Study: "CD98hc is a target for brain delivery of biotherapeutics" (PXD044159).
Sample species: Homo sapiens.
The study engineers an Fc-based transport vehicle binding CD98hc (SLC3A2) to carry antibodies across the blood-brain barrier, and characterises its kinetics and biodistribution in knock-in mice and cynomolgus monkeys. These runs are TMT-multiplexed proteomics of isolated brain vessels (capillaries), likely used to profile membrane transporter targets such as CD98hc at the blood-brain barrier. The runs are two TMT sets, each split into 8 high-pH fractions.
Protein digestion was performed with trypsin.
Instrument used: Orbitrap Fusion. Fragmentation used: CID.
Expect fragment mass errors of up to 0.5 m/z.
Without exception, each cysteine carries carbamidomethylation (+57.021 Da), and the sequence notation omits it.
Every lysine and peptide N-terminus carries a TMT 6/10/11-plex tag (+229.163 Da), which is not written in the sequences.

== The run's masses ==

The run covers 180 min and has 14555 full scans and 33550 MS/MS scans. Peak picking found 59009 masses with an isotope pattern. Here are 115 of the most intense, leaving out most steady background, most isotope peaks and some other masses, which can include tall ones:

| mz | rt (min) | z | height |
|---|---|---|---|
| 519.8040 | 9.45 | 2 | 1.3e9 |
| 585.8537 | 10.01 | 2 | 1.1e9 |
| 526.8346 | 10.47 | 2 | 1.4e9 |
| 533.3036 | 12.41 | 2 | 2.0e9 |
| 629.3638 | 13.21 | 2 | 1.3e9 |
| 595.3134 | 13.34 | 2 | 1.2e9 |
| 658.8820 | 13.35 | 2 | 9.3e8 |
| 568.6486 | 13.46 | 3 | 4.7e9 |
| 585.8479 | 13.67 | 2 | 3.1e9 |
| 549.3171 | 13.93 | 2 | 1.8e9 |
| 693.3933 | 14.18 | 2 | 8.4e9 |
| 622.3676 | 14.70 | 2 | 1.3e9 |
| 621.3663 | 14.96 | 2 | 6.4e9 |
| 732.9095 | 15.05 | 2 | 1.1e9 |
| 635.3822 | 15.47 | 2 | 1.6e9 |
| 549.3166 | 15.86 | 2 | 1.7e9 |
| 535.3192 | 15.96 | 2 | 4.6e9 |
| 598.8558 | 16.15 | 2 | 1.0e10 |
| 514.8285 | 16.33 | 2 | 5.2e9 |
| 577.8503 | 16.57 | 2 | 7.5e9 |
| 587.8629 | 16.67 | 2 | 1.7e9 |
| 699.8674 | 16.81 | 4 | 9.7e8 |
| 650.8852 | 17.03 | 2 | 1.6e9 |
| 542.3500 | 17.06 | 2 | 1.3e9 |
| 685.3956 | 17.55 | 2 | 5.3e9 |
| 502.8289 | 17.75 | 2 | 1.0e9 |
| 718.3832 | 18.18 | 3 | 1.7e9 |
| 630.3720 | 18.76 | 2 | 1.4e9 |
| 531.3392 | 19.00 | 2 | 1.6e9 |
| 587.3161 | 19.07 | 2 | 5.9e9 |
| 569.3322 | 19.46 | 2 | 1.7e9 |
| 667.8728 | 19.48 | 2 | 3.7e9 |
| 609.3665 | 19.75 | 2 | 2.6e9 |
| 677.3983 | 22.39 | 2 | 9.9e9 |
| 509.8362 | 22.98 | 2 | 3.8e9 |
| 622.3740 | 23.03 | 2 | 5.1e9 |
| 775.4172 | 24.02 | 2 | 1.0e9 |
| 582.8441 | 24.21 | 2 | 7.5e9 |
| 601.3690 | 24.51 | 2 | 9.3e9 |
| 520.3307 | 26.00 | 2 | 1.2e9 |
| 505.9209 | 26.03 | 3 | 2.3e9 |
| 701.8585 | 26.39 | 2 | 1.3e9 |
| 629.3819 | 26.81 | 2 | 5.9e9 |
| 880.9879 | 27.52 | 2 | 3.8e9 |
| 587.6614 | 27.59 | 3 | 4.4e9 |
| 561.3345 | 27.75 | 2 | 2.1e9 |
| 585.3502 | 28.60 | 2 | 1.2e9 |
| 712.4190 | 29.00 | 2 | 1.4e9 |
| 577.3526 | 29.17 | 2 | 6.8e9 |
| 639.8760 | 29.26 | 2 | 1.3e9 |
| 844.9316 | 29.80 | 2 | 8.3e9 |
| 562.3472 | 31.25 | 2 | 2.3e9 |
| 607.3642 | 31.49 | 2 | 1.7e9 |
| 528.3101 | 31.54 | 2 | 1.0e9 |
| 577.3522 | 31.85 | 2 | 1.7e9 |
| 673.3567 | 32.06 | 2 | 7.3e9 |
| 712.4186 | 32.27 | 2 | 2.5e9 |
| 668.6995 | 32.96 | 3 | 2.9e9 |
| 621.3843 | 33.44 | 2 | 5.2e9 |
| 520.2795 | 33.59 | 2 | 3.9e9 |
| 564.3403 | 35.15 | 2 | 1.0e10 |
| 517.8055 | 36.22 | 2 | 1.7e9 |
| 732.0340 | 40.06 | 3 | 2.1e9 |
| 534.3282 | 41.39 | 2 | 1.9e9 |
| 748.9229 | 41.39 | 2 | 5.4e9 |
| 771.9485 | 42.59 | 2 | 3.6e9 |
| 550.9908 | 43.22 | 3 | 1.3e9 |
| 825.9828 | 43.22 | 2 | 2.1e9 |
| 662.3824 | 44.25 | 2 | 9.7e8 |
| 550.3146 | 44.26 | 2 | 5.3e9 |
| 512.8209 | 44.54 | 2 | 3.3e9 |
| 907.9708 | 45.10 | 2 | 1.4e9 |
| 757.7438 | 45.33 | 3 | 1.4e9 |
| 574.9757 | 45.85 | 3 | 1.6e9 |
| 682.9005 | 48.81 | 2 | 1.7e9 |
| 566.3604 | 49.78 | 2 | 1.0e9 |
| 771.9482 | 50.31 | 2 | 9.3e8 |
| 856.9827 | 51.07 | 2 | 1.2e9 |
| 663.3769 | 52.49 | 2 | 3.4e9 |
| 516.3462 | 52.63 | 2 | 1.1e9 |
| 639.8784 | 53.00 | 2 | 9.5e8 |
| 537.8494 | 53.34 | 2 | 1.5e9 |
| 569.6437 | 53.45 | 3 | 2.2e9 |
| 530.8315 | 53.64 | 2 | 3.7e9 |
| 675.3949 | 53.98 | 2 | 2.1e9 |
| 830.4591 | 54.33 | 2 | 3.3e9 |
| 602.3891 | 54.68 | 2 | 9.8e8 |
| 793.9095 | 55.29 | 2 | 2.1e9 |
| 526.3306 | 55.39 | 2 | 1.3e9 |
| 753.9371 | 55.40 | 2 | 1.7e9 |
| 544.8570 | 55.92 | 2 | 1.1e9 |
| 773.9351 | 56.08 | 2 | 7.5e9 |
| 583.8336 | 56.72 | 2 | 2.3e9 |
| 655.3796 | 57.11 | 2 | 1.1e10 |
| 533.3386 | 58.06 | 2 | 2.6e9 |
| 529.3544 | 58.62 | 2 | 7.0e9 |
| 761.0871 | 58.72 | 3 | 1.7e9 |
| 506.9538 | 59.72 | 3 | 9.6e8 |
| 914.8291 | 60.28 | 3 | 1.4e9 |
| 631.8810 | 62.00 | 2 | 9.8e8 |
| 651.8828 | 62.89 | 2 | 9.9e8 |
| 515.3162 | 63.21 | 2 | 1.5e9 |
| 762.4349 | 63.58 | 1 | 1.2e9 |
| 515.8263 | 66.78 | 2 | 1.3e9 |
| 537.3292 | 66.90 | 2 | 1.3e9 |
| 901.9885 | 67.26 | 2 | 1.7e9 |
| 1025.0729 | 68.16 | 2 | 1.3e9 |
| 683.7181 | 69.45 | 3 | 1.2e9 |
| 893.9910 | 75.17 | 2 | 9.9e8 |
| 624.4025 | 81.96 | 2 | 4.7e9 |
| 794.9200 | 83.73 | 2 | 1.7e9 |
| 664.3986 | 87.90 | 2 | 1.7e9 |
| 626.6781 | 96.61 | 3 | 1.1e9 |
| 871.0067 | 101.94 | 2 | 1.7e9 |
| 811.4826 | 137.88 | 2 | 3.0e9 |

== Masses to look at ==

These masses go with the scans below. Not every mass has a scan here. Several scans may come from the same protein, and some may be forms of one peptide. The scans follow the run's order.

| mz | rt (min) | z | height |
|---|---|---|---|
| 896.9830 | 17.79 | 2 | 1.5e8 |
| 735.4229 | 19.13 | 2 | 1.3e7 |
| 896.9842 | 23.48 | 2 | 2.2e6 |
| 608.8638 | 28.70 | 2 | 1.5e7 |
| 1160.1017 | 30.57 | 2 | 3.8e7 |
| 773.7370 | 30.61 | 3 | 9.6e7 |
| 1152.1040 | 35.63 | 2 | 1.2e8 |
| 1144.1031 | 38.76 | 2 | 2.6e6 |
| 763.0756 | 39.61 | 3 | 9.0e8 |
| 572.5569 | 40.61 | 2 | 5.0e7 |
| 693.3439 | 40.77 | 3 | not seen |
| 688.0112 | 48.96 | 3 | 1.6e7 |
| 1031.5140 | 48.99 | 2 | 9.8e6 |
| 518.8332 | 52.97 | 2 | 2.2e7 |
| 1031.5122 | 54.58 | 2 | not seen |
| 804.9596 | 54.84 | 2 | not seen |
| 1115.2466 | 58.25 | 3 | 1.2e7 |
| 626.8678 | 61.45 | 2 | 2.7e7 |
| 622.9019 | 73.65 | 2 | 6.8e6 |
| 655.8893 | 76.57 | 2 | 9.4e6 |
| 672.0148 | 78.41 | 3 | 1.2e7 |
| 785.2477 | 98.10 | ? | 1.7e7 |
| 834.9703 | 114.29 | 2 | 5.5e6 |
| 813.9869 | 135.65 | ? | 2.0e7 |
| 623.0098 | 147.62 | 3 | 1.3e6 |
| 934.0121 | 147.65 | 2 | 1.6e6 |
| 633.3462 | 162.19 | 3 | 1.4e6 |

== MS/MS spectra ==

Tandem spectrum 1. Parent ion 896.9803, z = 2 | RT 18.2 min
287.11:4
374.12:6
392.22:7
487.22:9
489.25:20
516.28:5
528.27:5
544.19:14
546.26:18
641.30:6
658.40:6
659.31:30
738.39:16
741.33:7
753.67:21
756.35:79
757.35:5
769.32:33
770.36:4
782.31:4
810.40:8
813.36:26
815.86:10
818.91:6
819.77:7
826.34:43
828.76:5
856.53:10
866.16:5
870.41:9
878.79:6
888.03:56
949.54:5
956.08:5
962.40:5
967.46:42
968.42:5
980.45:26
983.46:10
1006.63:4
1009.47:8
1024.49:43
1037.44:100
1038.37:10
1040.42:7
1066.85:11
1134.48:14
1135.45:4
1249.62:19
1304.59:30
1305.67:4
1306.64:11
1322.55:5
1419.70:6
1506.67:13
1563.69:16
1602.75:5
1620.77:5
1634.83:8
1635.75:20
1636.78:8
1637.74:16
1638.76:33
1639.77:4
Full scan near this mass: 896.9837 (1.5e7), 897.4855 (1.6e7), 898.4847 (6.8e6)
What it could be:
* GP(+15.99)SGPQGPGGPP(+15.99)GP(+15.99)K | more likely than not
Protein: Collagen alpha-1(I) chain (COL1A1, P02452), if the peptide is right
Fragment matches: 287.11 b1, 487.22 b3, 489.25 y2, 516.28 a4, 528.27 y3-H2O, 544.19 b4, 546.26 y3, 659.31 y4, 738.39 y5-H2O, 741.33 a6, 753.67 y14++, 756.35 y5, 757.35 y5 13C, 769.32 b6, 770.36 b6 13C, 813.36 y6, 826.34 b7, 870.41 y7, 888.03 precursor-H2O++, 949.54 y8-H2O, 962.40 b9-H2O, 967.46 y8, 968.42 y8 13C, 980.45 b9, 1009.47 a10, 1024.49 y9, 1037.44 b10, 1038.37 b10 13C, 1134.48 b11, 1249.62 y11, 1304.59 b13, 1305.67 b13 13C, 1306.64 y12, 1506.67 y14

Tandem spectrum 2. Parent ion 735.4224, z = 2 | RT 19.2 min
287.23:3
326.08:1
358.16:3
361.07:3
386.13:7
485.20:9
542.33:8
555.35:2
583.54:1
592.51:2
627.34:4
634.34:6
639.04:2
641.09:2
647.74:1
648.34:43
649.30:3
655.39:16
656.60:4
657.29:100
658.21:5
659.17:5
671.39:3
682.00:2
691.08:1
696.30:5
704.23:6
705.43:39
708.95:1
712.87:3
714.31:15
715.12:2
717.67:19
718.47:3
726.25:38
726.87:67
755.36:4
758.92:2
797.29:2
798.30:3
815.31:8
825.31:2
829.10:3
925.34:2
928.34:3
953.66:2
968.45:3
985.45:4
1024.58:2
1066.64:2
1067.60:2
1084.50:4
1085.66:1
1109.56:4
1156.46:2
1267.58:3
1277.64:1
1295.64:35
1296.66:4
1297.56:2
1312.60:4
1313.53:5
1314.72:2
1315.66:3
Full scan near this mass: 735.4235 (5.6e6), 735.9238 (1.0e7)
What it could be:
* GVVGLP(+15.99)GQRGER | more likely than not
Protein: Collagen alpha-1(I) chain (COL1A1, P02452), if the peptide is right
Fragment matches: 287.23 b1, 358.16 a2, 361.07 y3, 386.13 b2, 485.20 b3, 542.33 b4, 648.34 b11++, 655.39 b5, 726.25 precursor-H2O++, 798.30 y7-NH3, 815.31 y7, 928.34 y8, 968.45 y9-NH3, 985.45 y9, 1084.50 y10, 1085.66 y10 13C, 1109.56 b9, 1277.64 b11-H2O, 1295.64 b11, 1296.66 b11 13C

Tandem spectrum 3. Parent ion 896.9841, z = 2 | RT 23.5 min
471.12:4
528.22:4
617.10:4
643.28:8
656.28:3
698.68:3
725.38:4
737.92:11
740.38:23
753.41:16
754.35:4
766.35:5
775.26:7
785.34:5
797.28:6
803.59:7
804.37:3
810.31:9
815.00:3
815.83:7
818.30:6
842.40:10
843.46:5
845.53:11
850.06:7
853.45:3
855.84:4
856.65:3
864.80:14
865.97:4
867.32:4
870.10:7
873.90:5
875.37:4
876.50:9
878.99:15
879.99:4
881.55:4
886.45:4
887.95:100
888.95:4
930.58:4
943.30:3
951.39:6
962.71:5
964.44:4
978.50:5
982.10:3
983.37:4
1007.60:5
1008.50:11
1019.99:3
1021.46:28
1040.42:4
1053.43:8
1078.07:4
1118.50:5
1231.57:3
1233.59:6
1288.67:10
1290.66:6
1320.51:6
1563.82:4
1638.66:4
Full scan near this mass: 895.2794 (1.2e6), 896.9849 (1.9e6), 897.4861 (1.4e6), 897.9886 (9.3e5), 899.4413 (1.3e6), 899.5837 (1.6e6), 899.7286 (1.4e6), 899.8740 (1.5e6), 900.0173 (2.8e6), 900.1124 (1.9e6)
What it could be:
* GP(+15.99)SGP(+15.99)QGPGGPP(+15.99)GPK | about even
Protein: Collagen alpha-1(I) chain (COL1A1, P02452), if the peptide is right
Fragment matches: 643.28 y4, 740.38 y5, 785.34 b6, 797.28 y6, 842.40 b7, 843.46 b7 13C, 887.95 precursor-H2O++, 951.39 y8, 978.50 b9-H2O, 1008.50 y9, 1053.43 b10, 1118.50 y10-H2O, 1231.57 y11-H2O, 1288.67 y12-H2O, 1320.51 b13

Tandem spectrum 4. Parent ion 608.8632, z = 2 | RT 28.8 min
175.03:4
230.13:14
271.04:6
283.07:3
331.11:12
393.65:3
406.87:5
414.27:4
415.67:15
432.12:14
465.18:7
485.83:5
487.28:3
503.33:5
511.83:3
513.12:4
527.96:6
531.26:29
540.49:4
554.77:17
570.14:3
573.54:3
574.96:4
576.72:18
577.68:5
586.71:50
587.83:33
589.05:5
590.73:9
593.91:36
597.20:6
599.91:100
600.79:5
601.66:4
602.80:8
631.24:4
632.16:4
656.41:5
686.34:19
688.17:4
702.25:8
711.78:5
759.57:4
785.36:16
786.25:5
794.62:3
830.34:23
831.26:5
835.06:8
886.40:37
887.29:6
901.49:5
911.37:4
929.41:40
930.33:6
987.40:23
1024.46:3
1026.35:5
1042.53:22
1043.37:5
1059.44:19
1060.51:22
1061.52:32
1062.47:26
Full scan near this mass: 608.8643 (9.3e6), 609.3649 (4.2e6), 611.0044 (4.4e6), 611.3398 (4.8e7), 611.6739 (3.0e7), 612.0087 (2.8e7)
What it could be:
* TTVGNQVIR | almost certain
Protein: a variant or close relative of Dynamin-3 (DNM3, Q9UQ16)
Fragment matches: 175.03 y1, 271.04 y2-NH3, 331.11 b1, 414.27 b2-H2O, 432.12 b2, 503.33 a3, 531.26 b3, 599.91 precursor-H2O++, 686.34 y6, 702.25 b5, 785.36 y7, 786.25 y7 13C, 830.34 b6, 831.26 b6 13C, 886.40 y8, 887.29 y8 13C, 911.37 b7-H2O, 929.41 b7, 930.33 b7 13C, 1024.46 b8-H2O, 1042.53 b8, 1043.37 b8 13C

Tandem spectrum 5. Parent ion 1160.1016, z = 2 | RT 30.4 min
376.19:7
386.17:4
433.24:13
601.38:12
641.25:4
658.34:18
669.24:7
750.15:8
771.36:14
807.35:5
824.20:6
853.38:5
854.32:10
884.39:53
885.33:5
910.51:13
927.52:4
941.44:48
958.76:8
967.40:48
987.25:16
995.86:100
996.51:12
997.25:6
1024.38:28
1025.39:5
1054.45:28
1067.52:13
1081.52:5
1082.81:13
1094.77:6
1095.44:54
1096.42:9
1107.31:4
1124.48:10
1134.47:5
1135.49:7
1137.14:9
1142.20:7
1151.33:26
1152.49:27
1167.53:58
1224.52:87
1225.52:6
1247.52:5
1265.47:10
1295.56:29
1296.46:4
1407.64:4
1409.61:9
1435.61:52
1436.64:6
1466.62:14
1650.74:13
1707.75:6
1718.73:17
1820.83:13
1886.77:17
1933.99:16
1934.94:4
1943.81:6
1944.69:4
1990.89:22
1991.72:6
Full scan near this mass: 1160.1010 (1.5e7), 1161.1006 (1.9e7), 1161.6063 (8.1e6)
What it could be:
* VGP(+15.99)P(+15.99)GPSGNAGP(+15.99)P(+15.99)GP(+15.99)P(+15.99)GPAGK | highly likely
Protein: Collagen alpha-1(I) chain (COL1A1, P02452)
Fragment matches: 376.19 y1, 386.17 b2, 433.24 y2, 601.38 y4, 658.34 y5, 669.24 b5, 771.36 y6, 853.38 b7, 854.32 y17++, 884.39 y7, 885.33 y7 13C, 910.51 b8, 941.44 y8, 967.40 y19++, 995.86 y20++, 1024.38 b9, 1025.39 b9 13C, 1054.45 y9, 1067.52 a10, 1095.44 b10, 1096.42 b10 13C, 1124.48 a11, 1134.47 b11-H2O, 1135.49 b11-NH3, 1151.33 precursor-H2O++, 1152.49 b11, 1167.53 y10, 1224.52 y11, 1225.52 y11 13C, 1247.52 b12-H2O, 1265.47 b12, 1295.56 y12, 1296.46 y12 13C, 1407.64 a14, 1409.61 y13, 1435.61 b14, 1436.64 b14 13C, 1466.62 y14, 1650.74 y16, 1707.75 y17, 1718.73 b17, 1820.83 y18, 1886.77 b19, 1933.99 y19, 1934.94 y19 13C, 1943.81 b20, 1944.69 b20 13C, 1990.89 y20, 1991.72 y20 13C

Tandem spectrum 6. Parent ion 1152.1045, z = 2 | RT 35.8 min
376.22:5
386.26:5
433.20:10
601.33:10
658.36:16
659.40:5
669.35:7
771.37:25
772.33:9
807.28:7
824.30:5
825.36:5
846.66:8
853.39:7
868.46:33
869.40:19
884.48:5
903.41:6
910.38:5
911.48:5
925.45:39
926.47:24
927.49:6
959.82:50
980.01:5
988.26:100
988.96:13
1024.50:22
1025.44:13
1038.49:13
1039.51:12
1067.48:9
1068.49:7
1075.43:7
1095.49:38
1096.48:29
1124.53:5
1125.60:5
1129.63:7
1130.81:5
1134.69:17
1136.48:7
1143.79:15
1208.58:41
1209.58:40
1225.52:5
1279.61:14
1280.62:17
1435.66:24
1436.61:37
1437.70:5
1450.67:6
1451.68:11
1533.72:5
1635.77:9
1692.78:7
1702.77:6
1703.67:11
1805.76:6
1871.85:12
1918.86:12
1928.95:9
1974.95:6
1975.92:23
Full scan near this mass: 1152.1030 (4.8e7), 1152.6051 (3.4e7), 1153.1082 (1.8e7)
Compared with scan 5, the neutral mass is about 15.99 Da lighter. The peaks in common include scan 5's b9, b10, b14, y1, y2, y4, y5 and y6. Shifted by that mass: that scan's b17 to 1702.77, y7 to 868.46, y8 to 925.45, y9 to 1038.49, y11 to 1208.58.
What it could be:
* VGP(+15.99)P(+15.99)GPSGNAGP(+15.99)P(+15.99)GPP(+15.99)GPAGK | more likely than not
Protein: Collagen alpha-1(I) chain (COL1A1, P02452), if the peptide is right
Fragment matches: 376.22 y1, 386.26 b2, 433.20 y2, 601.33 y4, 658.36 y5, 659.40 y5 13C, 669.35 b5, 771.37 y6, 772.33 y6 13C, 825.36 a7, 846.66 y17++, 853.39 b7, 868.46 y7, 869.40 y7 13C, 903.41 y18++, 910.38 b8, 925.45 y8, 926.47 y8 13C, 959.82 y19++, 988.26 y20++, 1024.50 b9, 1025.44 b9 13C, 1038.49 y9, 1067.48 a10, 1095.49 b10, 1096.48 b10 13C, 1124.53 a11, 1143.79 precursor-NH3++, 1208.58 y11, 1209.58 y11 13C, 1279.61 y12, 1435.66 b14, 1450.67 y14, 1702.77 b17, 1974.95 y20

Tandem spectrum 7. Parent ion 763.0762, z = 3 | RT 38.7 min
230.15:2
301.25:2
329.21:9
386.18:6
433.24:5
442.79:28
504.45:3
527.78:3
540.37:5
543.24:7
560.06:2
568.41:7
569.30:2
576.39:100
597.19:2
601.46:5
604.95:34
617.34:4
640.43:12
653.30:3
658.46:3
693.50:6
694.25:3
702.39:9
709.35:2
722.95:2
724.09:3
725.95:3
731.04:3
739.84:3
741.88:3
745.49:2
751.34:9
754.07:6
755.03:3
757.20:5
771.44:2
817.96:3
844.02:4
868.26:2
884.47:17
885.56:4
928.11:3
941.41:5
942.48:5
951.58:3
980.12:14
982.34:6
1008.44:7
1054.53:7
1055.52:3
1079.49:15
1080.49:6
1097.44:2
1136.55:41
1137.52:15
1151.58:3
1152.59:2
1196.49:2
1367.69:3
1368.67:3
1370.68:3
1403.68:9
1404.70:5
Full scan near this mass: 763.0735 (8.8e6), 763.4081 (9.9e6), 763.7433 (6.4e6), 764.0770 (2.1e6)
Relative to scan 5, the neutral mass is about 31.98 Da lighter. The peaks in common include that scan's b2, y2, y4, y5, y6, y7, y8 and y9. Moved by the same mass, divided by the ion's charge: that scan's b14 to 1403.68, y19++ to 951.58, y20++ to 980.12.
What it could be:
* VGPP(+15.99)GPSGNAGPP(+15.99)GP(+15.99)P(+15.99)GPAGK | more likely than not
Protein: Collagen alpha-1(I) chain (COL1A1, P02452), if the peptide is right
Fragment matches: 329.21 b1, 386.18 b2, 433.24 y2, 442.79 y7++, 527.78 y9++, 540.37 b10++, 576.39 y10++, 601.46 y4, 604.95 y11++, 617.34 b12++, 640.43 y12++, 653.30 b5, 658.46 y5, 702.39 b14++, 725.95 y14++, 771.44 y6, 817.96 y16++, 844.02 b17++, 884.47 y7, 885.56 y7 13C, 928.11 b19++, 941.41 y8, 951.58 y19++, 980.12 y20++, 1008.44 b9, 1054.53 y9, 1055.52 y9 13C, 1079.49 b10, 1080.49 b10 13C, 1136.55 b11, 1137.52 b11 13C, 1151.58 y10, 1152.59 y10 13C, 1403.68 b14, 1404.70 b14 13C

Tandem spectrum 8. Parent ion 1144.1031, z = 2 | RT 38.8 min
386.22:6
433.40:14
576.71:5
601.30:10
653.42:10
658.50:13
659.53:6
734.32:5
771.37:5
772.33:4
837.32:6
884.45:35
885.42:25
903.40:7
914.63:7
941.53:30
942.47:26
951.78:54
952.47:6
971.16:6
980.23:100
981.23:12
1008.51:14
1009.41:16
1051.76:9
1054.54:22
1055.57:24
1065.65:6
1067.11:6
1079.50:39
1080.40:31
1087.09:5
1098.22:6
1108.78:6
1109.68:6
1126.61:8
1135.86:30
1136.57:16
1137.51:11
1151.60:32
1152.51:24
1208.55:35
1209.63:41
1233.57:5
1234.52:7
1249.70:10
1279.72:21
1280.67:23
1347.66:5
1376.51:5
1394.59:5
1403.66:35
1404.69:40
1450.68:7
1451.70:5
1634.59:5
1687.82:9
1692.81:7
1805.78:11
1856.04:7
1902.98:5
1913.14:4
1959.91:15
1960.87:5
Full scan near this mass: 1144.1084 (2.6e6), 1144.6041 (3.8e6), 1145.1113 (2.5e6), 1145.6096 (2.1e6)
Against scan 5, the neutral mass is about 32.00 Da lighter. Recurring here: that scan's b2, y2, y4, y5, y6, y7, y8 and y9. Moved by the same mass, divided by the ion's charge: that scan's b12 to 1233.57, b14 to 1403.66, y19++ to 951.78, y20++ to 980.23.
What it could be:
* VGPP(+15.99)GPSGNAGPP(+15.99)GP(+15.99)P(+15.99)GPAGK | more likely than not
Protein: Collagen alpha-1(I) chain (COL1A1, P02452), if the peptide is right
Fragment matches: 386.22 b2, 433.40 y2, 601.30 y4, 653.42 b5, 658.50 y5, 659.53 y5 13C, 771.37 y6, 884.45 y7, 885.42 y7 13C, 903.40 y18++, 941.53 y8, 951.78 y19++, 971.16 y20-H2O++, 980.23 y20++, 1008.51 b9, 1054.54 y9, 1079.50 b10, 1080.40 b10 13C, 1135.86 precursor-NH3++, 1136.57 b11, 1137.51 b11 13C, 1151.60 y10, 1152.51 y10 13C, 1208.55 y11, 1233.57 b12, 1279.72 y12, 1403.66 b14, 1450.68 y14, 1451.70 y14 13C

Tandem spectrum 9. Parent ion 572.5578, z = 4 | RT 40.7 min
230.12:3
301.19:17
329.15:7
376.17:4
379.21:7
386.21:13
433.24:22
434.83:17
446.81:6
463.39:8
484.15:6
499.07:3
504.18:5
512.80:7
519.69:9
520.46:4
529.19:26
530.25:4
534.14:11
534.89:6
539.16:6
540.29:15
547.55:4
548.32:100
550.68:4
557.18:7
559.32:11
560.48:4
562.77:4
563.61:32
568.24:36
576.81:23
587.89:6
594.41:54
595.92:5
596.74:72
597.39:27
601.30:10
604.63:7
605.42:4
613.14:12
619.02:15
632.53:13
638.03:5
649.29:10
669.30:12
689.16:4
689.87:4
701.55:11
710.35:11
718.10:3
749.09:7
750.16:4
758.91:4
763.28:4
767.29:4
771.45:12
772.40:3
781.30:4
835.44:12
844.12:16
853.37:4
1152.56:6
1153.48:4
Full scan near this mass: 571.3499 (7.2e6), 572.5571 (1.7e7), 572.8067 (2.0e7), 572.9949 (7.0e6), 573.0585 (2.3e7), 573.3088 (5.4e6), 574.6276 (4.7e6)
Compared with scan 5, the neutral mass is about 31.99 Da lighter. The peaks in common include that scan's b2, b5, b7, b11, y1, y2, y4 and y6.
What it could be:
* VGP(+15.99)P(+15.99)GPSGNAGPP(+15.99)GPP(+15.99)GPAGK | more likely than not
Protein: Collagen alpha-1(I) chain (COL1A1, P02452), if the peptide is right
Fragment matches: 301.19 a1 or y4++, 329.15 b1, 376.17 y1, 386.21 b2, 433.24 y2, 434.83 y7++, 463.39 y8++, 504.18 y3, 519.69 y9++, 548.32 b10++, 576.81 b11++, 594.41 b4-H2O, 596.74 y11++, 601.30 y4, 632.53 y12++, 669.30 b5, 701.55 b14-H2O++, 710.35 b14++, 718.10 y14++, 758.91 b15++, 771.45 y6, 772.40 y6 13C, 844.12 b17++, 853.37 b7, 1152.56 b11, 1153.48 b11 13C

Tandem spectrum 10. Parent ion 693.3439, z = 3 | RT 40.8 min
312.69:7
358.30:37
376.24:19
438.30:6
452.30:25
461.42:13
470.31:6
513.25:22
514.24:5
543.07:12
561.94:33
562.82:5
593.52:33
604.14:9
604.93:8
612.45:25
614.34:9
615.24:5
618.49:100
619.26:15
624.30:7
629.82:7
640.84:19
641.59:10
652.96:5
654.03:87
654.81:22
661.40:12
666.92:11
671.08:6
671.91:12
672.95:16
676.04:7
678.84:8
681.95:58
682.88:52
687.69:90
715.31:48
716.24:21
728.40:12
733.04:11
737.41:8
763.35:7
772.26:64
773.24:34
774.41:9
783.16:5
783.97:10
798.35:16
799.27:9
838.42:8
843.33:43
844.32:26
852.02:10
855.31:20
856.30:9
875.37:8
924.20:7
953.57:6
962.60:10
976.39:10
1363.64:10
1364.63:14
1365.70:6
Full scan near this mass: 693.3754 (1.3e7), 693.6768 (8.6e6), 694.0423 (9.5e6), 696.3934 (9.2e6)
What it could be:
* GP(+15.99)P(+15.99)GPMGPP(+15.99)GLAGPP(+15.99)GESGR | less likely
* GPP(+15.99)GP(+15.99)MGPP(+15.99)GLAGPP(+15.99)GESGR | less likely
* GPP(+15.99)GPM(+15.99)GPP(+15.99)GLAGPP(+15.99)GESGR | less likely
Protein: Collagen alpha-1(I) chain (COL1A1, P02452), if the peptide is right
Fragment matches (best match): 358.30 y7++, 513.25 b3, 514.24 b3 13C, 561.94 b10++, 612.45 y13++, 618.49 b11++, 640.84 y14++, 654.03 b12++, 687.69 precursor-H2O+++, 715.31 y7, 716.24 y7 13C, 772.26 y8, 773.24 y8 13C, 798.35 b6, 799.27 b6 13C, 843.33 y9, 844.32 y9 13C, 855.31 b7, 856.30 b7 13C, 924.20 b18++, 1363.64 b13

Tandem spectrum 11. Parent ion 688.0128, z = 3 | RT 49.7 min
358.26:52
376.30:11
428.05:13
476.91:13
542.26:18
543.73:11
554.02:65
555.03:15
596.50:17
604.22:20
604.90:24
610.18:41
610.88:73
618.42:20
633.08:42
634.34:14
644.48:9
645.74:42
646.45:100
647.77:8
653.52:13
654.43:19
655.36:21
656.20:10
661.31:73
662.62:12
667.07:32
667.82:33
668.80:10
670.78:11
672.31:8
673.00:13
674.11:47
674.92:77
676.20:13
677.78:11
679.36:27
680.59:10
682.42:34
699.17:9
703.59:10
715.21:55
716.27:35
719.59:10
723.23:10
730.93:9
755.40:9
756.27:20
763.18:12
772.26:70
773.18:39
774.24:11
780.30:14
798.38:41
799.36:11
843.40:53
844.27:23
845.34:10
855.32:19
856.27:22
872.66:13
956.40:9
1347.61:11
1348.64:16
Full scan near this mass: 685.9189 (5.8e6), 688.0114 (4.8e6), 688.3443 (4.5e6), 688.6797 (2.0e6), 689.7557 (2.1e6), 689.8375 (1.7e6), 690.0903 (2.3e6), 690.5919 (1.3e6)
What it could be:
* GP(+15.99)P(+15.99)GPMGPPGLAGPP(+15.99)GESGR | less likely
* GPP(+15.99)GP(+15.99)MGPPGLAGPP(+15.99)GESGR | less likely
* GPP(+15.99)GPM(+15.99)GPPGLAGPP(+15.99)GESGR | less likely
Protein: Collagen alpha-1(I) chain (COL1A1, P02452), if the peptide is right
Fragment matches (best match): 358.26 y7++, 542.26 a4, 554.02 b10++, 604.22 y13++, 610.18 b11++, 618.42 y6, 633.08 y14++, 645.74 b12++, 674.11 b13++, 715.21 y7, 723.23 b14++, 755.40 y8-NH3, 772.26 y8, 773.18 y8 13C, 780.30 b6-H2O, 798.38 b6, 799.36 b6 13C, 843.40 y9, 844.27 y9 13C, 855.32 b7, 872.66 b17++, 956.40 y10, 1347.61 b13

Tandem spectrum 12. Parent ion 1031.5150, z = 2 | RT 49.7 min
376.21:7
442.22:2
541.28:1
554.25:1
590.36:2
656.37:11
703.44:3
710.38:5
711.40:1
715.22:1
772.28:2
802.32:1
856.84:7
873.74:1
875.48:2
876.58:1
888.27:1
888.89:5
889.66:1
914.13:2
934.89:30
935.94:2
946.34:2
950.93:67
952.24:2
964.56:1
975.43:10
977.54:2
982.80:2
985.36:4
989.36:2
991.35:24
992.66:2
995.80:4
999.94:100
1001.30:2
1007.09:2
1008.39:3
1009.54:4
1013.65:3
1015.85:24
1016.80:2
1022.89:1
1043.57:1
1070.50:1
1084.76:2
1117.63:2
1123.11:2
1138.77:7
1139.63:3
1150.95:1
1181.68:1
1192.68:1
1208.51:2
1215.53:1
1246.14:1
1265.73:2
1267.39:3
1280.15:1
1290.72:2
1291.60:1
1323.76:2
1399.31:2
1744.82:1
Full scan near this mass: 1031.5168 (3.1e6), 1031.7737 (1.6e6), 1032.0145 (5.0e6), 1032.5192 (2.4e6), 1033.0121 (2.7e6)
What it could be:
* GPP(+15.99)GPMGPP(+15.99)GLAGPP(+15.99)GESGR | less likely
* GPP(+15.99)GPM(+15.99)GPPGLAGPP(+15.99)GESGR | less likely
Protein: Collagen alpha-1(I) chain (COL1A1, P02452), if the peptide is right
Fragment matches (best match): 888.89 y19++, 1013.65 y11

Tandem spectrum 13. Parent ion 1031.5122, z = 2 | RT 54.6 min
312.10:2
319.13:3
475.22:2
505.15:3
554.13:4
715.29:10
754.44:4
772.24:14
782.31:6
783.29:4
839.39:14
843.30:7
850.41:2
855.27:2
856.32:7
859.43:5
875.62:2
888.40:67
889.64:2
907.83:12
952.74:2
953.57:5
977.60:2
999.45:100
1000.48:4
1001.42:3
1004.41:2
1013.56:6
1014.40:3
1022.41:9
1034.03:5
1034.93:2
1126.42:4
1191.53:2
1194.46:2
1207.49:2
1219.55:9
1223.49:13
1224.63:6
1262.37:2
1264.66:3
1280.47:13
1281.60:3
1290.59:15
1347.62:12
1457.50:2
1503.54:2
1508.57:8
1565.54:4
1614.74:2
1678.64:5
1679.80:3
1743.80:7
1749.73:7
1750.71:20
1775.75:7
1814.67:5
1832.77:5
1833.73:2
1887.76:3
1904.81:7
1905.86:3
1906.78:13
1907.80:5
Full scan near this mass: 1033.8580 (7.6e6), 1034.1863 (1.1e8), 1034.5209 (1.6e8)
What it could be:
* GPP(+15.99)GPMGPP(+15.99)GLAGPP(+15.99)GESGR | more likely than not
Protein: Collagen alpha-1(I) chain (COL1A1, P02452), if the peptide is right
Fragment matches: 319.13 y3, 505.15 y5, 554.13 b4, 715.29 y7, 772.24 y8, 782.31 b6, 839.39 b7, 843.30 y9, 888.40 y19++, 1013.56 y11, 1014.40 y11 13C, 1022.41 precursor-H2O++, 1126.42 y12, 1191.53 a11, 1219.55 b11, 1223.49 y13, 1224.63 y13 13C, 1280.47 y14, 1281.60 y14 13C, 1290.59 b12, 1347.62 b13, 1508.57 y16, 1565.54 y17, 1614.74 b16, 1678.64 y18, 1679.80 y18 13C, 1743.80 b17, 1775.75 y19, 1887.76 b19

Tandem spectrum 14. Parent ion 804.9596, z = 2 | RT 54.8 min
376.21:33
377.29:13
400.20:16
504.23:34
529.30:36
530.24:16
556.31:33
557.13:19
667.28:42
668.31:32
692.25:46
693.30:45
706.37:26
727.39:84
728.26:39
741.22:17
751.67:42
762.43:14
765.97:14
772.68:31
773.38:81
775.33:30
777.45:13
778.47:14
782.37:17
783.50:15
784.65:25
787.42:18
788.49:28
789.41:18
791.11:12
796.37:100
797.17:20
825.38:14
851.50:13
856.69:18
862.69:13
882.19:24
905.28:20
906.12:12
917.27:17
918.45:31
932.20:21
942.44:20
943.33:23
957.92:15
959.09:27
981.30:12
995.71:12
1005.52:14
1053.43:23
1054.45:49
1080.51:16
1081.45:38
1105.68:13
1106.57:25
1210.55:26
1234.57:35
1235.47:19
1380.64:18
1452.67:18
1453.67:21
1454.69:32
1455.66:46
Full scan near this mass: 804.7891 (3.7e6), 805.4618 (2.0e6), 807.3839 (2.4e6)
What it could be:
* GIEYLHYQK | almost certain
Protein: Calcium/calmodulin-dependent protein kinase kinase 2 (CAMKK2, Q96RR4)
Fragment matches: 376.21 y1, 400.20 b2, 504.23 y2, 529.30 b3, 530.24 b3 13C, 667.28 y3, 692.25 b4, 787.42 b5-H2O or y4-NH3, 942.44 b6, 1080.51 y6

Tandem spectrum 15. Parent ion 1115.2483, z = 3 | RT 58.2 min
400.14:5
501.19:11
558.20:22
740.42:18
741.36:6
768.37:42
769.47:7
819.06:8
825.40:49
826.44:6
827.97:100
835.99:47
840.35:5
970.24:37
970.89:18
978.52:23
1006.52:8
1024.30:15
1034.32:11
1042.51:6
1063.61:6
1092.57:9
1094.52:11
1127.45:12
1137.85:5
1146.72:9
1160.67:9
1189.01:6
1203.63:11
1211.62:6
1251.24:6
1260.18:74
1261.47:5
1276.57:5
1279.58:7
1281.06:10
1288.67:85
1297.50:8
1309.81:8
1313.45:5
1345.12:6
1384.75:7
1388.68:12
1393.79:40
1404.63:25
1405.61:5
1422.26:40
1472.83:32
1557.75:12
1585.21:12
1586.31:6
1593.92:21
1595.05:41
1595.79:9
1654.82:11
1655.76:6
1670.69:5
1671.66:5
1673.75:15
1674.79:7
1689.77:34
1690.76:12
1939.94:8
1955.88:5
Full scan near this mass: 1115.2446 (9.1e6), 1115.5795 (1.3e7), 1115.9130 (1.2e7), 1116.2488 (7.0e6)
What it could be: no peptide assigned

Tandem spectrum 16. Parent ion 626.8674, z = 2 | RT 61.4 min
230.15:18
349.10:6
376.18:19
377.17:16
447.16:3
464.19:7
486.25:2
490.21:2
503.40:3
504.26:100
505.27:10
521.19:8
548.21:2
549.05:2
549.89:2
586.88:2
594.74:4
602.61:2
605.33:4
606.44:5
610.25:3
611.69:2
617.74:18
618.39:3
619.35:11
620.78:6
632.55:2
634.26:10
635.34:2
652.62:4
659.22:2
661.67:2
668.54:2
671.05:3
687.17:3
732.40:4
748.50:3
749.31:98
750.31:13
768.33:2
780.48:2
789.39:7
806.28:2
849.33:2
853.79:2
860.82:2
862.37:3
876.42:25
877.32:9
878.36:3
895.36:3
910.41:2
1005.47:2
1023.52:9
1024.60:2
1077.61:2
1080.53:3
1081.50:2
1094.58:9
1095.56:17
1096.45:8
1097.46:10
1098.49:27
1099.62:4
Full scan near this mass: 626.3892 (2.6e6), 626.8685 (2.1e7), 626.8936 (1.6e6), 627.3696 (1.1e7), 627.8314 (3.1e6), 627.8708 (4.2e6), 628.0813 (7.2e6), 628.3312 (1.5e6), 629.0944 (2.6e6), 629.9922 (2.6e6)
What it could be:
* FSGLDGAK | almost certain
Protein: Collagen alpha-1(I) chain (COL1A1, P02452)
Fragment matches: 349.10 a1, 376.18 y1, 377.17 b1, 464.19 b2, 486.25 y3-H2O, 504.26 y3, 505.27 y3 13C, 521.19 b3, 617.74 precursor-H2O++, 619.35 y4, 634.26 b4, 635.34 b4 13C, 732.40 y5, 749.31 b5, 750.31 b5 13C, 789.39 y6, 806.28 b6, 876.42 y7

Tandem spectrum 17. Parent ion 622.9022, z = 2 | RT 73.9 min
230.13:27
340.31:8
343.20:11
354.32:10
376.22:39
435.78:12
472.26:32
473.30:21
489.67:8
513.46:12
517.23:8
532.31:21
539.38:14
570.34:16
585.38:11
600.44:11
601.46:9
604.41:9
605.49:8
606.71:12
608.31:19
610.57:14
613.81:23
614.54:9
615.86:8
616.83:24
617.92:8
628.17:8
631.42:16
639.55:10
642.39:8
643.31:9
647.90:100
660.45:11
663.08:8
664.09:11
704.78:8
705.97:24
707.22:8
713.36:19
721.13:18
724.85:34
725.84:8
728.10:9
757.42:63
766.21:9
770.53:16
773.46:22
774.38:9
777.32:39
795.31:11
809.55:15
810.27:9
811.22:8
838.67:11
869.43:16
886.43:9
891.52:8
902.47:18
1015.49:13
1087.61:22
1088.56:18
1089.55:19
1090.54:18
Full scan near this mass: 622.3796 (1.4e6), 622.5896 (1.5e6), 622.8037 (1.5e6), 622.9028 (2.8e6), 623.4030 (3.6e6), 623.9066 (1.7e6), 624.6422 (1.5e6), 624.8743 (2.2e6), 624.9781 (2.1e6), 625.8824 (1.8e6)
What it could be:
* LELQGVK | almost certain
Protein: Glyoxalase domain-containing protein 4 (GLOD4, Q9HC38)
Fragment matches: 343.20 b1, 376.22 y1, 472.26 b2, 532.31 y3, 585.38 b3, 613.81 precursor-H2O++, 643.31 y4-NH3, 660.45 y4, 713.36 b4, 770.53 b5, 773.46 y5, 774.38 y5 13C, 869.43 b6, 902.47 y6

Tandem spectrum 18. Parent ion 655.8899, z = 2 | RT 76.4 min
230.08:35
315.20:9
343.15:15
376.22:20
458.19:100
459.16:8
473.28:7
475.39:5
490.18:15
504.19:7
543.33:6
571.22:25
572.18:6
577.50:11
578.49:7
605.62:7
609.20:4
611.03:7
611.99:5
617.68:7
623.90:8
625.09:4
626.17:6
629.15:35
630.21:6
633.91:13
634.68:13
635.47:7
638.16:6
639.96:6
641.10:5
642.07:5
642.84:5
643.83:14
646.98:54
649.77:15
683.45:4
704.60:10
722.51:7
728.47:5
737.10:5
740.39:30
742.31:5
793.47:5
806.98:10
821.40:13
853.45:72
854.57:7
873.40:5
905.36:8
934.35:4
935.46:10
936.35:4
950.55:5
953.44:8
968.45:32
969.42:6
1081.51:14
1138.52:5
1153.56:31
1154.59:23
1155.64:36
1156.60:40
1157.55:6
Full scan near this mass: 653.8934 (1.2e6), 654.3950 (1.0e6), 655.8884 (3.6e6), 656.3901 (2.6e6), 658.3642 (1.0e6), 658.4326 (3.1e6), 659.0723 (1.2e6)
What it could be:
* LDLSYNK | more likely than not
* IDLSYNK | less likely
Protein: Lumican (LUM, P51884) (or a close relative)
Fragment matches (best match): 315.20 a1, 343.15 b1, 376.22 y1, 458.19 b2, 459.16 b2 13C, 473.28 y2-NH3, 490.18 y2, 543.33 a3, 571.22 b3, 572.18 b3 13C, 646.98 precursor-H2O++, 740.39 y4, 793.47 a5, 821.40 b5, 853.45 y5, 854.57 y5 13C, 935.46 b6, 936.35 b6 13C, 950.55 y6-H2O, 968.45 y6, 969.42 y6 13C

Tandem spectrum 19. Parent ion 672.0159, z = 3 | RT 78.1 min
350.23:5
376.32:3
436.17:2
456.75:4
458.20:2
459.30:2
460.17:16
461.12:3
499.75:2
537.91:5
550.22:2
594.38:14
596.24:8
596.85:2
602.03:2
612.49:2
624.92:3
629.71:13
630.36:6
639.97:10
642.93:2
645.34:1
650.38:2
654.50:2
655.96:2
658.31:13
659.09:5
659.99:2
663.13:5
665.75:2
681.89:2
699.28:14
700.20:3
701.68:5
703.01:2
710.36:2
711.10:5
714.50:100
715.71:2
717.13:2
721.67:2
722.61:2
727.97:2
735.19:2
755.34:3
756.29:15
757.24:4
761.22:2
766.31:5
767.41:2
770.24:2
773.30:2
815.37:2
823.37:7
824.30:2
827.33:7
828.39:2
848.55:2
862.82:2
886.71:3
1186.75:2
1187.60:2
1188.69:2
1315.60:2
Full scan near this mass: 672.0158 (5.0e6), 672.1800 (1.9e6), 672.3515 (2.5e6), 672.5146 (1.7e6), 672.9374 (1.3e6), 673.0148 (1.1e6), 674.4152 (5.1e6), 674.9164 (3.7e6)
What it could be:
* GPPGPMGPPGLAGPPGESGR | highly likely
Protein: Collagen alpha-1(I) chain (COL1A1, P02452)
Fragment matches: 350.23 y7++, 537.91 b10++, 594.38 b11++, 596.24 y13++, 624.92 y14++, 629.71 b12++, 658.31 b13++, 699.28 y7, 700.20 y7 13C, 755.34 b15++, 756.29 y8, 757.24 y8 13C, 766.31 b6, 823.37 b7, 824.30 b7 13C, 827.33 y9, 828.39 y9 13C, 1187.60 b11, 1188.69 b11 13C, 1315.60 b13

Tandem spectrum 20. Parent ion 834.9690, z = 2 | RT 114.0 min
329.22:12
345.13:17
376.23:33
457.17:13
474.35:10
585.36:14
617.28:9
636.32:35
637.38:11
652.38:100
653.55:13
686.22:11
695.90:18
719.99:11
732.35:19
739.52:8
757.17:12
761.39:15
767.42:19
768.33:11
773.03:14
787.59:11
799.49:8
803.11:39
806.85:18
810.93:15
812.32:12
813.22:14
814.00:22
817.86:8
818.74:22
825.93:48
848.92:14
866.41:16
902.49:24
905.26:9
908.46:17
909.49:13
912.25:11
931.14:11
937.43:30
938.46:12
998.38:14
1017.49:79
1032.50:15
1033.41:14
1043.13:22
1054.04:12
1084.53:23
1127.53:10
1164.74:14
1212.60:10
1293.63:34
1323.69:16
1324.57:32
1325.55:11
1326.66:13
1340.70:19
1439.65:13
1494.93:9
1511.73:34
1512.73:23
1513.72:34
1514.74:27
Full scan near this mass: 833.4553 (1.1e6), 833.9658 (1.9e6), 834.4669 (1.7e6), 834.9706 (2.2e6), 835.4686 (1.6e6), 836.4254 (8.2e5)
What it could be:
* VQQFAVDFEK | almost certain
Protein: Dynamin-3 (DNM3, Q9UQ16) (or a close relative)
Fragment matches: 329.22 b1, 376.23 y1, 457.17 b2, 585.36 b3, 652.38 y3, 653.55 y3 13C, 732.35 b4, 767.42 y4, 768.33 y4 13C, 825.93 precursor-H2O++, 866.41 y5, 902.49 b6, 937.43 y6, 938.46 y6 13C, 1017.49 b7, 1084.53 y7, 1212.60 y8, 1293.63 b9, 1340.70 y9

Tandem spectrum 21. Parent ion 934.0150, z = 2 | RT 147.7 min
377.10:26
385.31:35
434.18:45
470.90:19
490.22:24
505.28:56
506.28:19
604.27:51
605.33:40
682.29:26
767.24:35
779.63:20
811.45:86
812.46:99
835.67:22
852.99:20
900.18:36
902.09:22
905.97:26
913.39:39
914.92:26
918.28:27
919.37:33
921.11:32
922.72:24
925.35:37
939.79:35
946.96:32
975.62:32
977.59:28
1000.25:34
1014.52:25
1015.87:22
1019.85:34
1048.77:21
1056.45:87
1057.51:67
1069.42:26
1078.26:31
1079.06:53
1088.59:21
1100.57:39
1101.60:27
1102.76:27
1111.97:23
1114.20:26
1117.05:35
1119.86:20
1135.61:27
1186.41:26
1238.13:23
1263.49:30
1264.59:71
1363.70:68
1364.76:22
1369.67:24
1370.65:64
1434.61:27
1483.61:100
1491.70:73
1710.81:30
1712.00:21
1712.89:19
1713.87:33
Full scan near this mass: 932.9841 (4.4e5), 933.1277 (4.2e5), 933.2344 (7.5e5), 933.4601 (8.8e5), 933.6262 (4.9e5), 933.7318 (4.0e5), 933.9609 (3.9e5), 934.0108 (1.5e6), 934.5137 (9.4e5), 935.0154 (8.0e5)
What it could be:
* FGAVYSSDEALIPIR | almost certain
Protein: Caspase-10 (CASP10, Q92851)
Fragment matches: 377.10 b1, 385.31 y3, 434.18 b2, 505.28 b3, 506.28 b3 13C, 604.27 b4, 682.29 y6 or y12++, 767.24 b5, 811.45 y7, 1056.45 b8, 1057.51 b8 13C, 1100.57 y10, 1101.60 y10 13C, 1263.49 y11, 1369.67 b11

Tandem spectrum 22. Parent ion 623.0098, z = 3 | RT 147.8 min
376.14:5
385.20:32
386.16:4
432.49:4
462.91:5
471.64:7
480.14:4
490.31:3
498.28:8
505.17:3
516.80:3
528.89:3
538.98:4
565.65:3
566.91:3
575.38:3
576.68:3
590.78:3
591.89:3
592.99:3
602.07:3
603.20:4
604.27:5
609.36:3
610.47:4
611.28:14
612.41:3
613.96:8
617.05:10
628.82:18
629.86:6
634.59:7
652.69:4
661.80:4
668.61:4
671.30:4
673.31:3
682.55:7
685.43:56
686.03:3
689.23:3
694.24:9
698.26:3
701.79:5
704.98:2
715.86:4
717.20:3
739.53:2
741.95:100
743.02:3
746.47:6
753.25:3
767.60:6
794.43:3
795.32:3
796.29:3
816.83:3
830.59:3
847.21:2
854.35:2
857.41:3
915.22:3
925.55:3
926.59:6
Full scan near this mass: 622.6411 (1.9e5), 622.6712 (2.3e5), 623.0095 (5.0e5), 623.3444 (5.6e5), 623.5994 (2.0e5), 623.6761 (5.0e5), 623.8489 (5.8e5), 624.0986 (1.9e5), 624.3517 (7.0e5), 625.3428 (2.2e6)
Same neutral mass as scan 21, at another charge and at about the same time. Recurring here: that scan's b3, b4 and y3.
What it could be:
* FGAVYSSDEALIPIR | almost certain
Protein: Caspase-10 (CASP10, Q92851)
Fragment matches: 385.20 y3, 386.16 y3 13C, 498.28 y4, 505.17 b3, 604.27 b4, 611.28 y5, 612.41 y5 13C, 617.05 precursor-H2O+++, 628.82 b10++, 685.43 b11++, 741.95 b12++, 854.35 b6

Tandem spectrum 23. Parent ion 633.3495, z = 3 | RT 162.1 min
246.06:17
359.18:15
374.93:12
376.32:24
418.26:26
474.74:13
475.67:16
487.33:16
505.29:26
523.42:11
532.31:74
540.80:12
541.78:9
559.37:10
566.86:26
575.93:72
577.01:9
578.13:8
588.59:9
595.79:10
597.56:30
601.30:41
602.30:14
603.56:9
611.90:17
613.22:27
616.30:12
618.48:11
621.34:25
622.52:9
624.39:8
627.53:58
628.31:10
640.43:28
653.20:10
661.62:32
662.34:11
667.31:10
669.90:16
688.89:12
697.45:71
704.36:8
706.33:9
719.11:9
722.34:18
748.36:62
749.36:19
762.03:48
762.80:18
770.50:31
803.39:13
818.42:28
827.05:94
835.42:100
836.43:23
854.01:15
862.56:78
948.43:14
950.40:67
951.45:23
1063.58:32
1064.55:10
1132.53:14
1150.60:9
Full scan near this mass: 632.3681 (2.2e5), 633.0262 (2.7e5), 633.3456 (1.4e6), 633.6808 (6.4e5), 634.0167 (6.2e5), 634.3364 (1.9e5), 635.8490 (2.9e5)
What it could be:
* SLEYLDLSFNQIAR | highly likely
Protein: Lumican (LUM, P51884)
Fragment matches: 246.06 y2, 359.18 y3, 418.26 y7++ or b5++, 474.74 y8++, 487.33 y4, 523.42 b7-H2O++ or y9-H2O++, 532.31 y9++ or b7++, 559.37 b3, 566.86 b8-H2O++, 575.93 b8++, 601.30 y5, 602.30 y5 13C, 627.53 precursor-H2O+++, 640.43 b9-H2O++, 697.45 b10-H2O++, 704.36 b4-H2O, 706.33 b10++, 722.34 b4, 748.36 y6, 749.36 y6 13C, 770.50 b11++, 827.05 b12++, 835.42 y7 or b5, 862.56 b13++, 948.43 y8, 950.40 b6, 951.45 b6 13C, 1063.58 b7 or y9, 1132.53 b8-H2O, 1150.60 b8

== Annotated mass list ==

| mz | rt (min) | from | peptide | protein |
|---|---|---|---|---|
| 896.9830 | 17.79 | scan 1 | GP(+15.99)SGPQGPGGPP(+15.99)GP(+15.99)K (uncertain) | COL1A1, if the peptide is right |
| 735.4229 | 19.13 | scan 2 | GVVGLP(+15.99)GQRGER (uncertain) | COL1A1, if the peptide is right |
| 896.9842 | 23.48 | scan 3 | GP(+15.99)SGP(+15.99)QGPGGPP(+15.99)GPK (only a guess) | COL1A1, if the peptide is right |
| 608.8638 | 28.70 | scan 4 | TTVGNQVIR | a variant or close relative of DNM3 |
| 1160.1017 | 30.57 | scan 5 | VGP(+15.99)P(+15.99)GPSGNAGP(+15.99)P(+15.99)GP(+15.99)P(+15.99)GPAGK | COL1A1 |
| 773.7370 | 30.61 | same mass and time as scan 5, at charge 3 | VGP(+15.99)P(+15.99)GPSGNAGP(+15.99)P(+15.99)GP(+15.99)P(+15.99)GPAGK | COL1A1 |
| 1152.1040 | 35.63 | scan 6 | VGP(+15.99)P(+15.99)GPSGNAGP(+15.99)P(+15.99)GPP(+15.99)GPAGK (uncertain) | COL1A1, if the peptide is right |
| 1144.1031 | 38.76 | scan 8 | VGPP(+15.99)GPSGNAGPP(+15.99)GP(+15.99)P(+15.99)GPAGK (uncertain) | COL1A1, if the peptide is right |
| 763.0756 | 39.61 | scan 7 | VGPP(+15.99)GPSGNAGPP(+15.99)GP(+15.99)P(+15.99)GPAGK (uncertain) | COL1A1, if the peptide is right |
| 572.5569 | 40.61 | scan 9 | VGP(+15.99)P(+15.99)GPSGNAGPP(+15.99)GPP(+15.99)GPAGK (uncertain) | COL1A1, if the peptide is right |
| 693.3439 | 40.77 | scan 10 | GP(+15.99)P(+15.99)GPMGPP(+15.99)GLAGPP(+15.99)GESGR (only a guess) | COL1A1, if the peptide is right |
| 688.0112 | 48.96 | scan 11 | GP(+15.99)P(+15.99)GPMGPPGLAGPP(+15.99)GESGR (only a guess) | COL1A1, if the peptide is right |
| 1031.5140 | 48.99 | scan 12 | GPP(+15.99)GPMGPP(+15.99)GLAGPP(+15.99)GESGR (only a guess) | COL1A1, if the peptide is right |
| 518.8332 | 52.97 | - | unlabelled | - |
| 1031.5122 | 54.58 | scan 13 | GPP(+15.99)GPMGPP(+15.99)GLAGPP(+15.99)GESGR (uncertain) | COL1A1, if the peptide is right |
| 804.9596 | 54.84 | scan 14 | GIEYLHYQK | CAMKK2 |
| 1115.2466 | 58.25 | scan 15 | unlabelled | - |
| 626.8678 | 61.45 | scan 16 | FSGLDGAK | COL1A1 |
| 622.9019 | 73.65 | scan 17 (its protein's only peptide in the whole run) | LELQGVK | GLOD4 (rests on one peptide) |
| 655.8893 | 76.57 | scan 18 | LDLSYNK (I or L uncertain) | LUM (or a close relative) |
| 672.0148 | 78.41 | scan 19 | GPPGPMGPPGLAGPPGESGR | COL1A1 |
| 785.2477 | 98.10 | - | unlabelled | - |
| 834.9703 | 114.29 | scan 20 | VQQFAVDFEK | DNM3 (or a close relative) |
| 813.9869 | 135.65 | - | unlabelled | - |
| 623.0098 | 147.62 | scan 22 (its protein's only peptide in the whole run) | FGAVYSSDEALIPIR | CASP10 (rests on one peptide) |
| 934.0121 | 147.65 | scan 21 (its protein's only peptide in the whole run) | FGAVYSSDEALIPIR | CASP10 (rests on one peptide) |
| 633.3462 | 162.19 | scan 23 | SLEYLDLSFNQIAR | LUM |

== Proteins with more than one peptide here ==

- Scans 4 and 20: 2 peptides of Dynamin-3 (DNM3, Q9UQ16) or of its close relatives.
- Scans 5, 16 and 19: 3 peptides of Collagen alpha-1(I) chain (COL1A1, P02452). These scans cover residues 270-277, 883-903 and 995-1014 of its 1464 residues. Scans 1, 2, 3, 6, 7, 8, 9, 10, 11, 12 and 13 may belong here too.
- Scans 18 and 23: 2 peptides of Lumican (LUM, P51884). These scans cover residues 185-198 and 259-265 of its 338 residues. 1 of the peptides could also come from a close relative.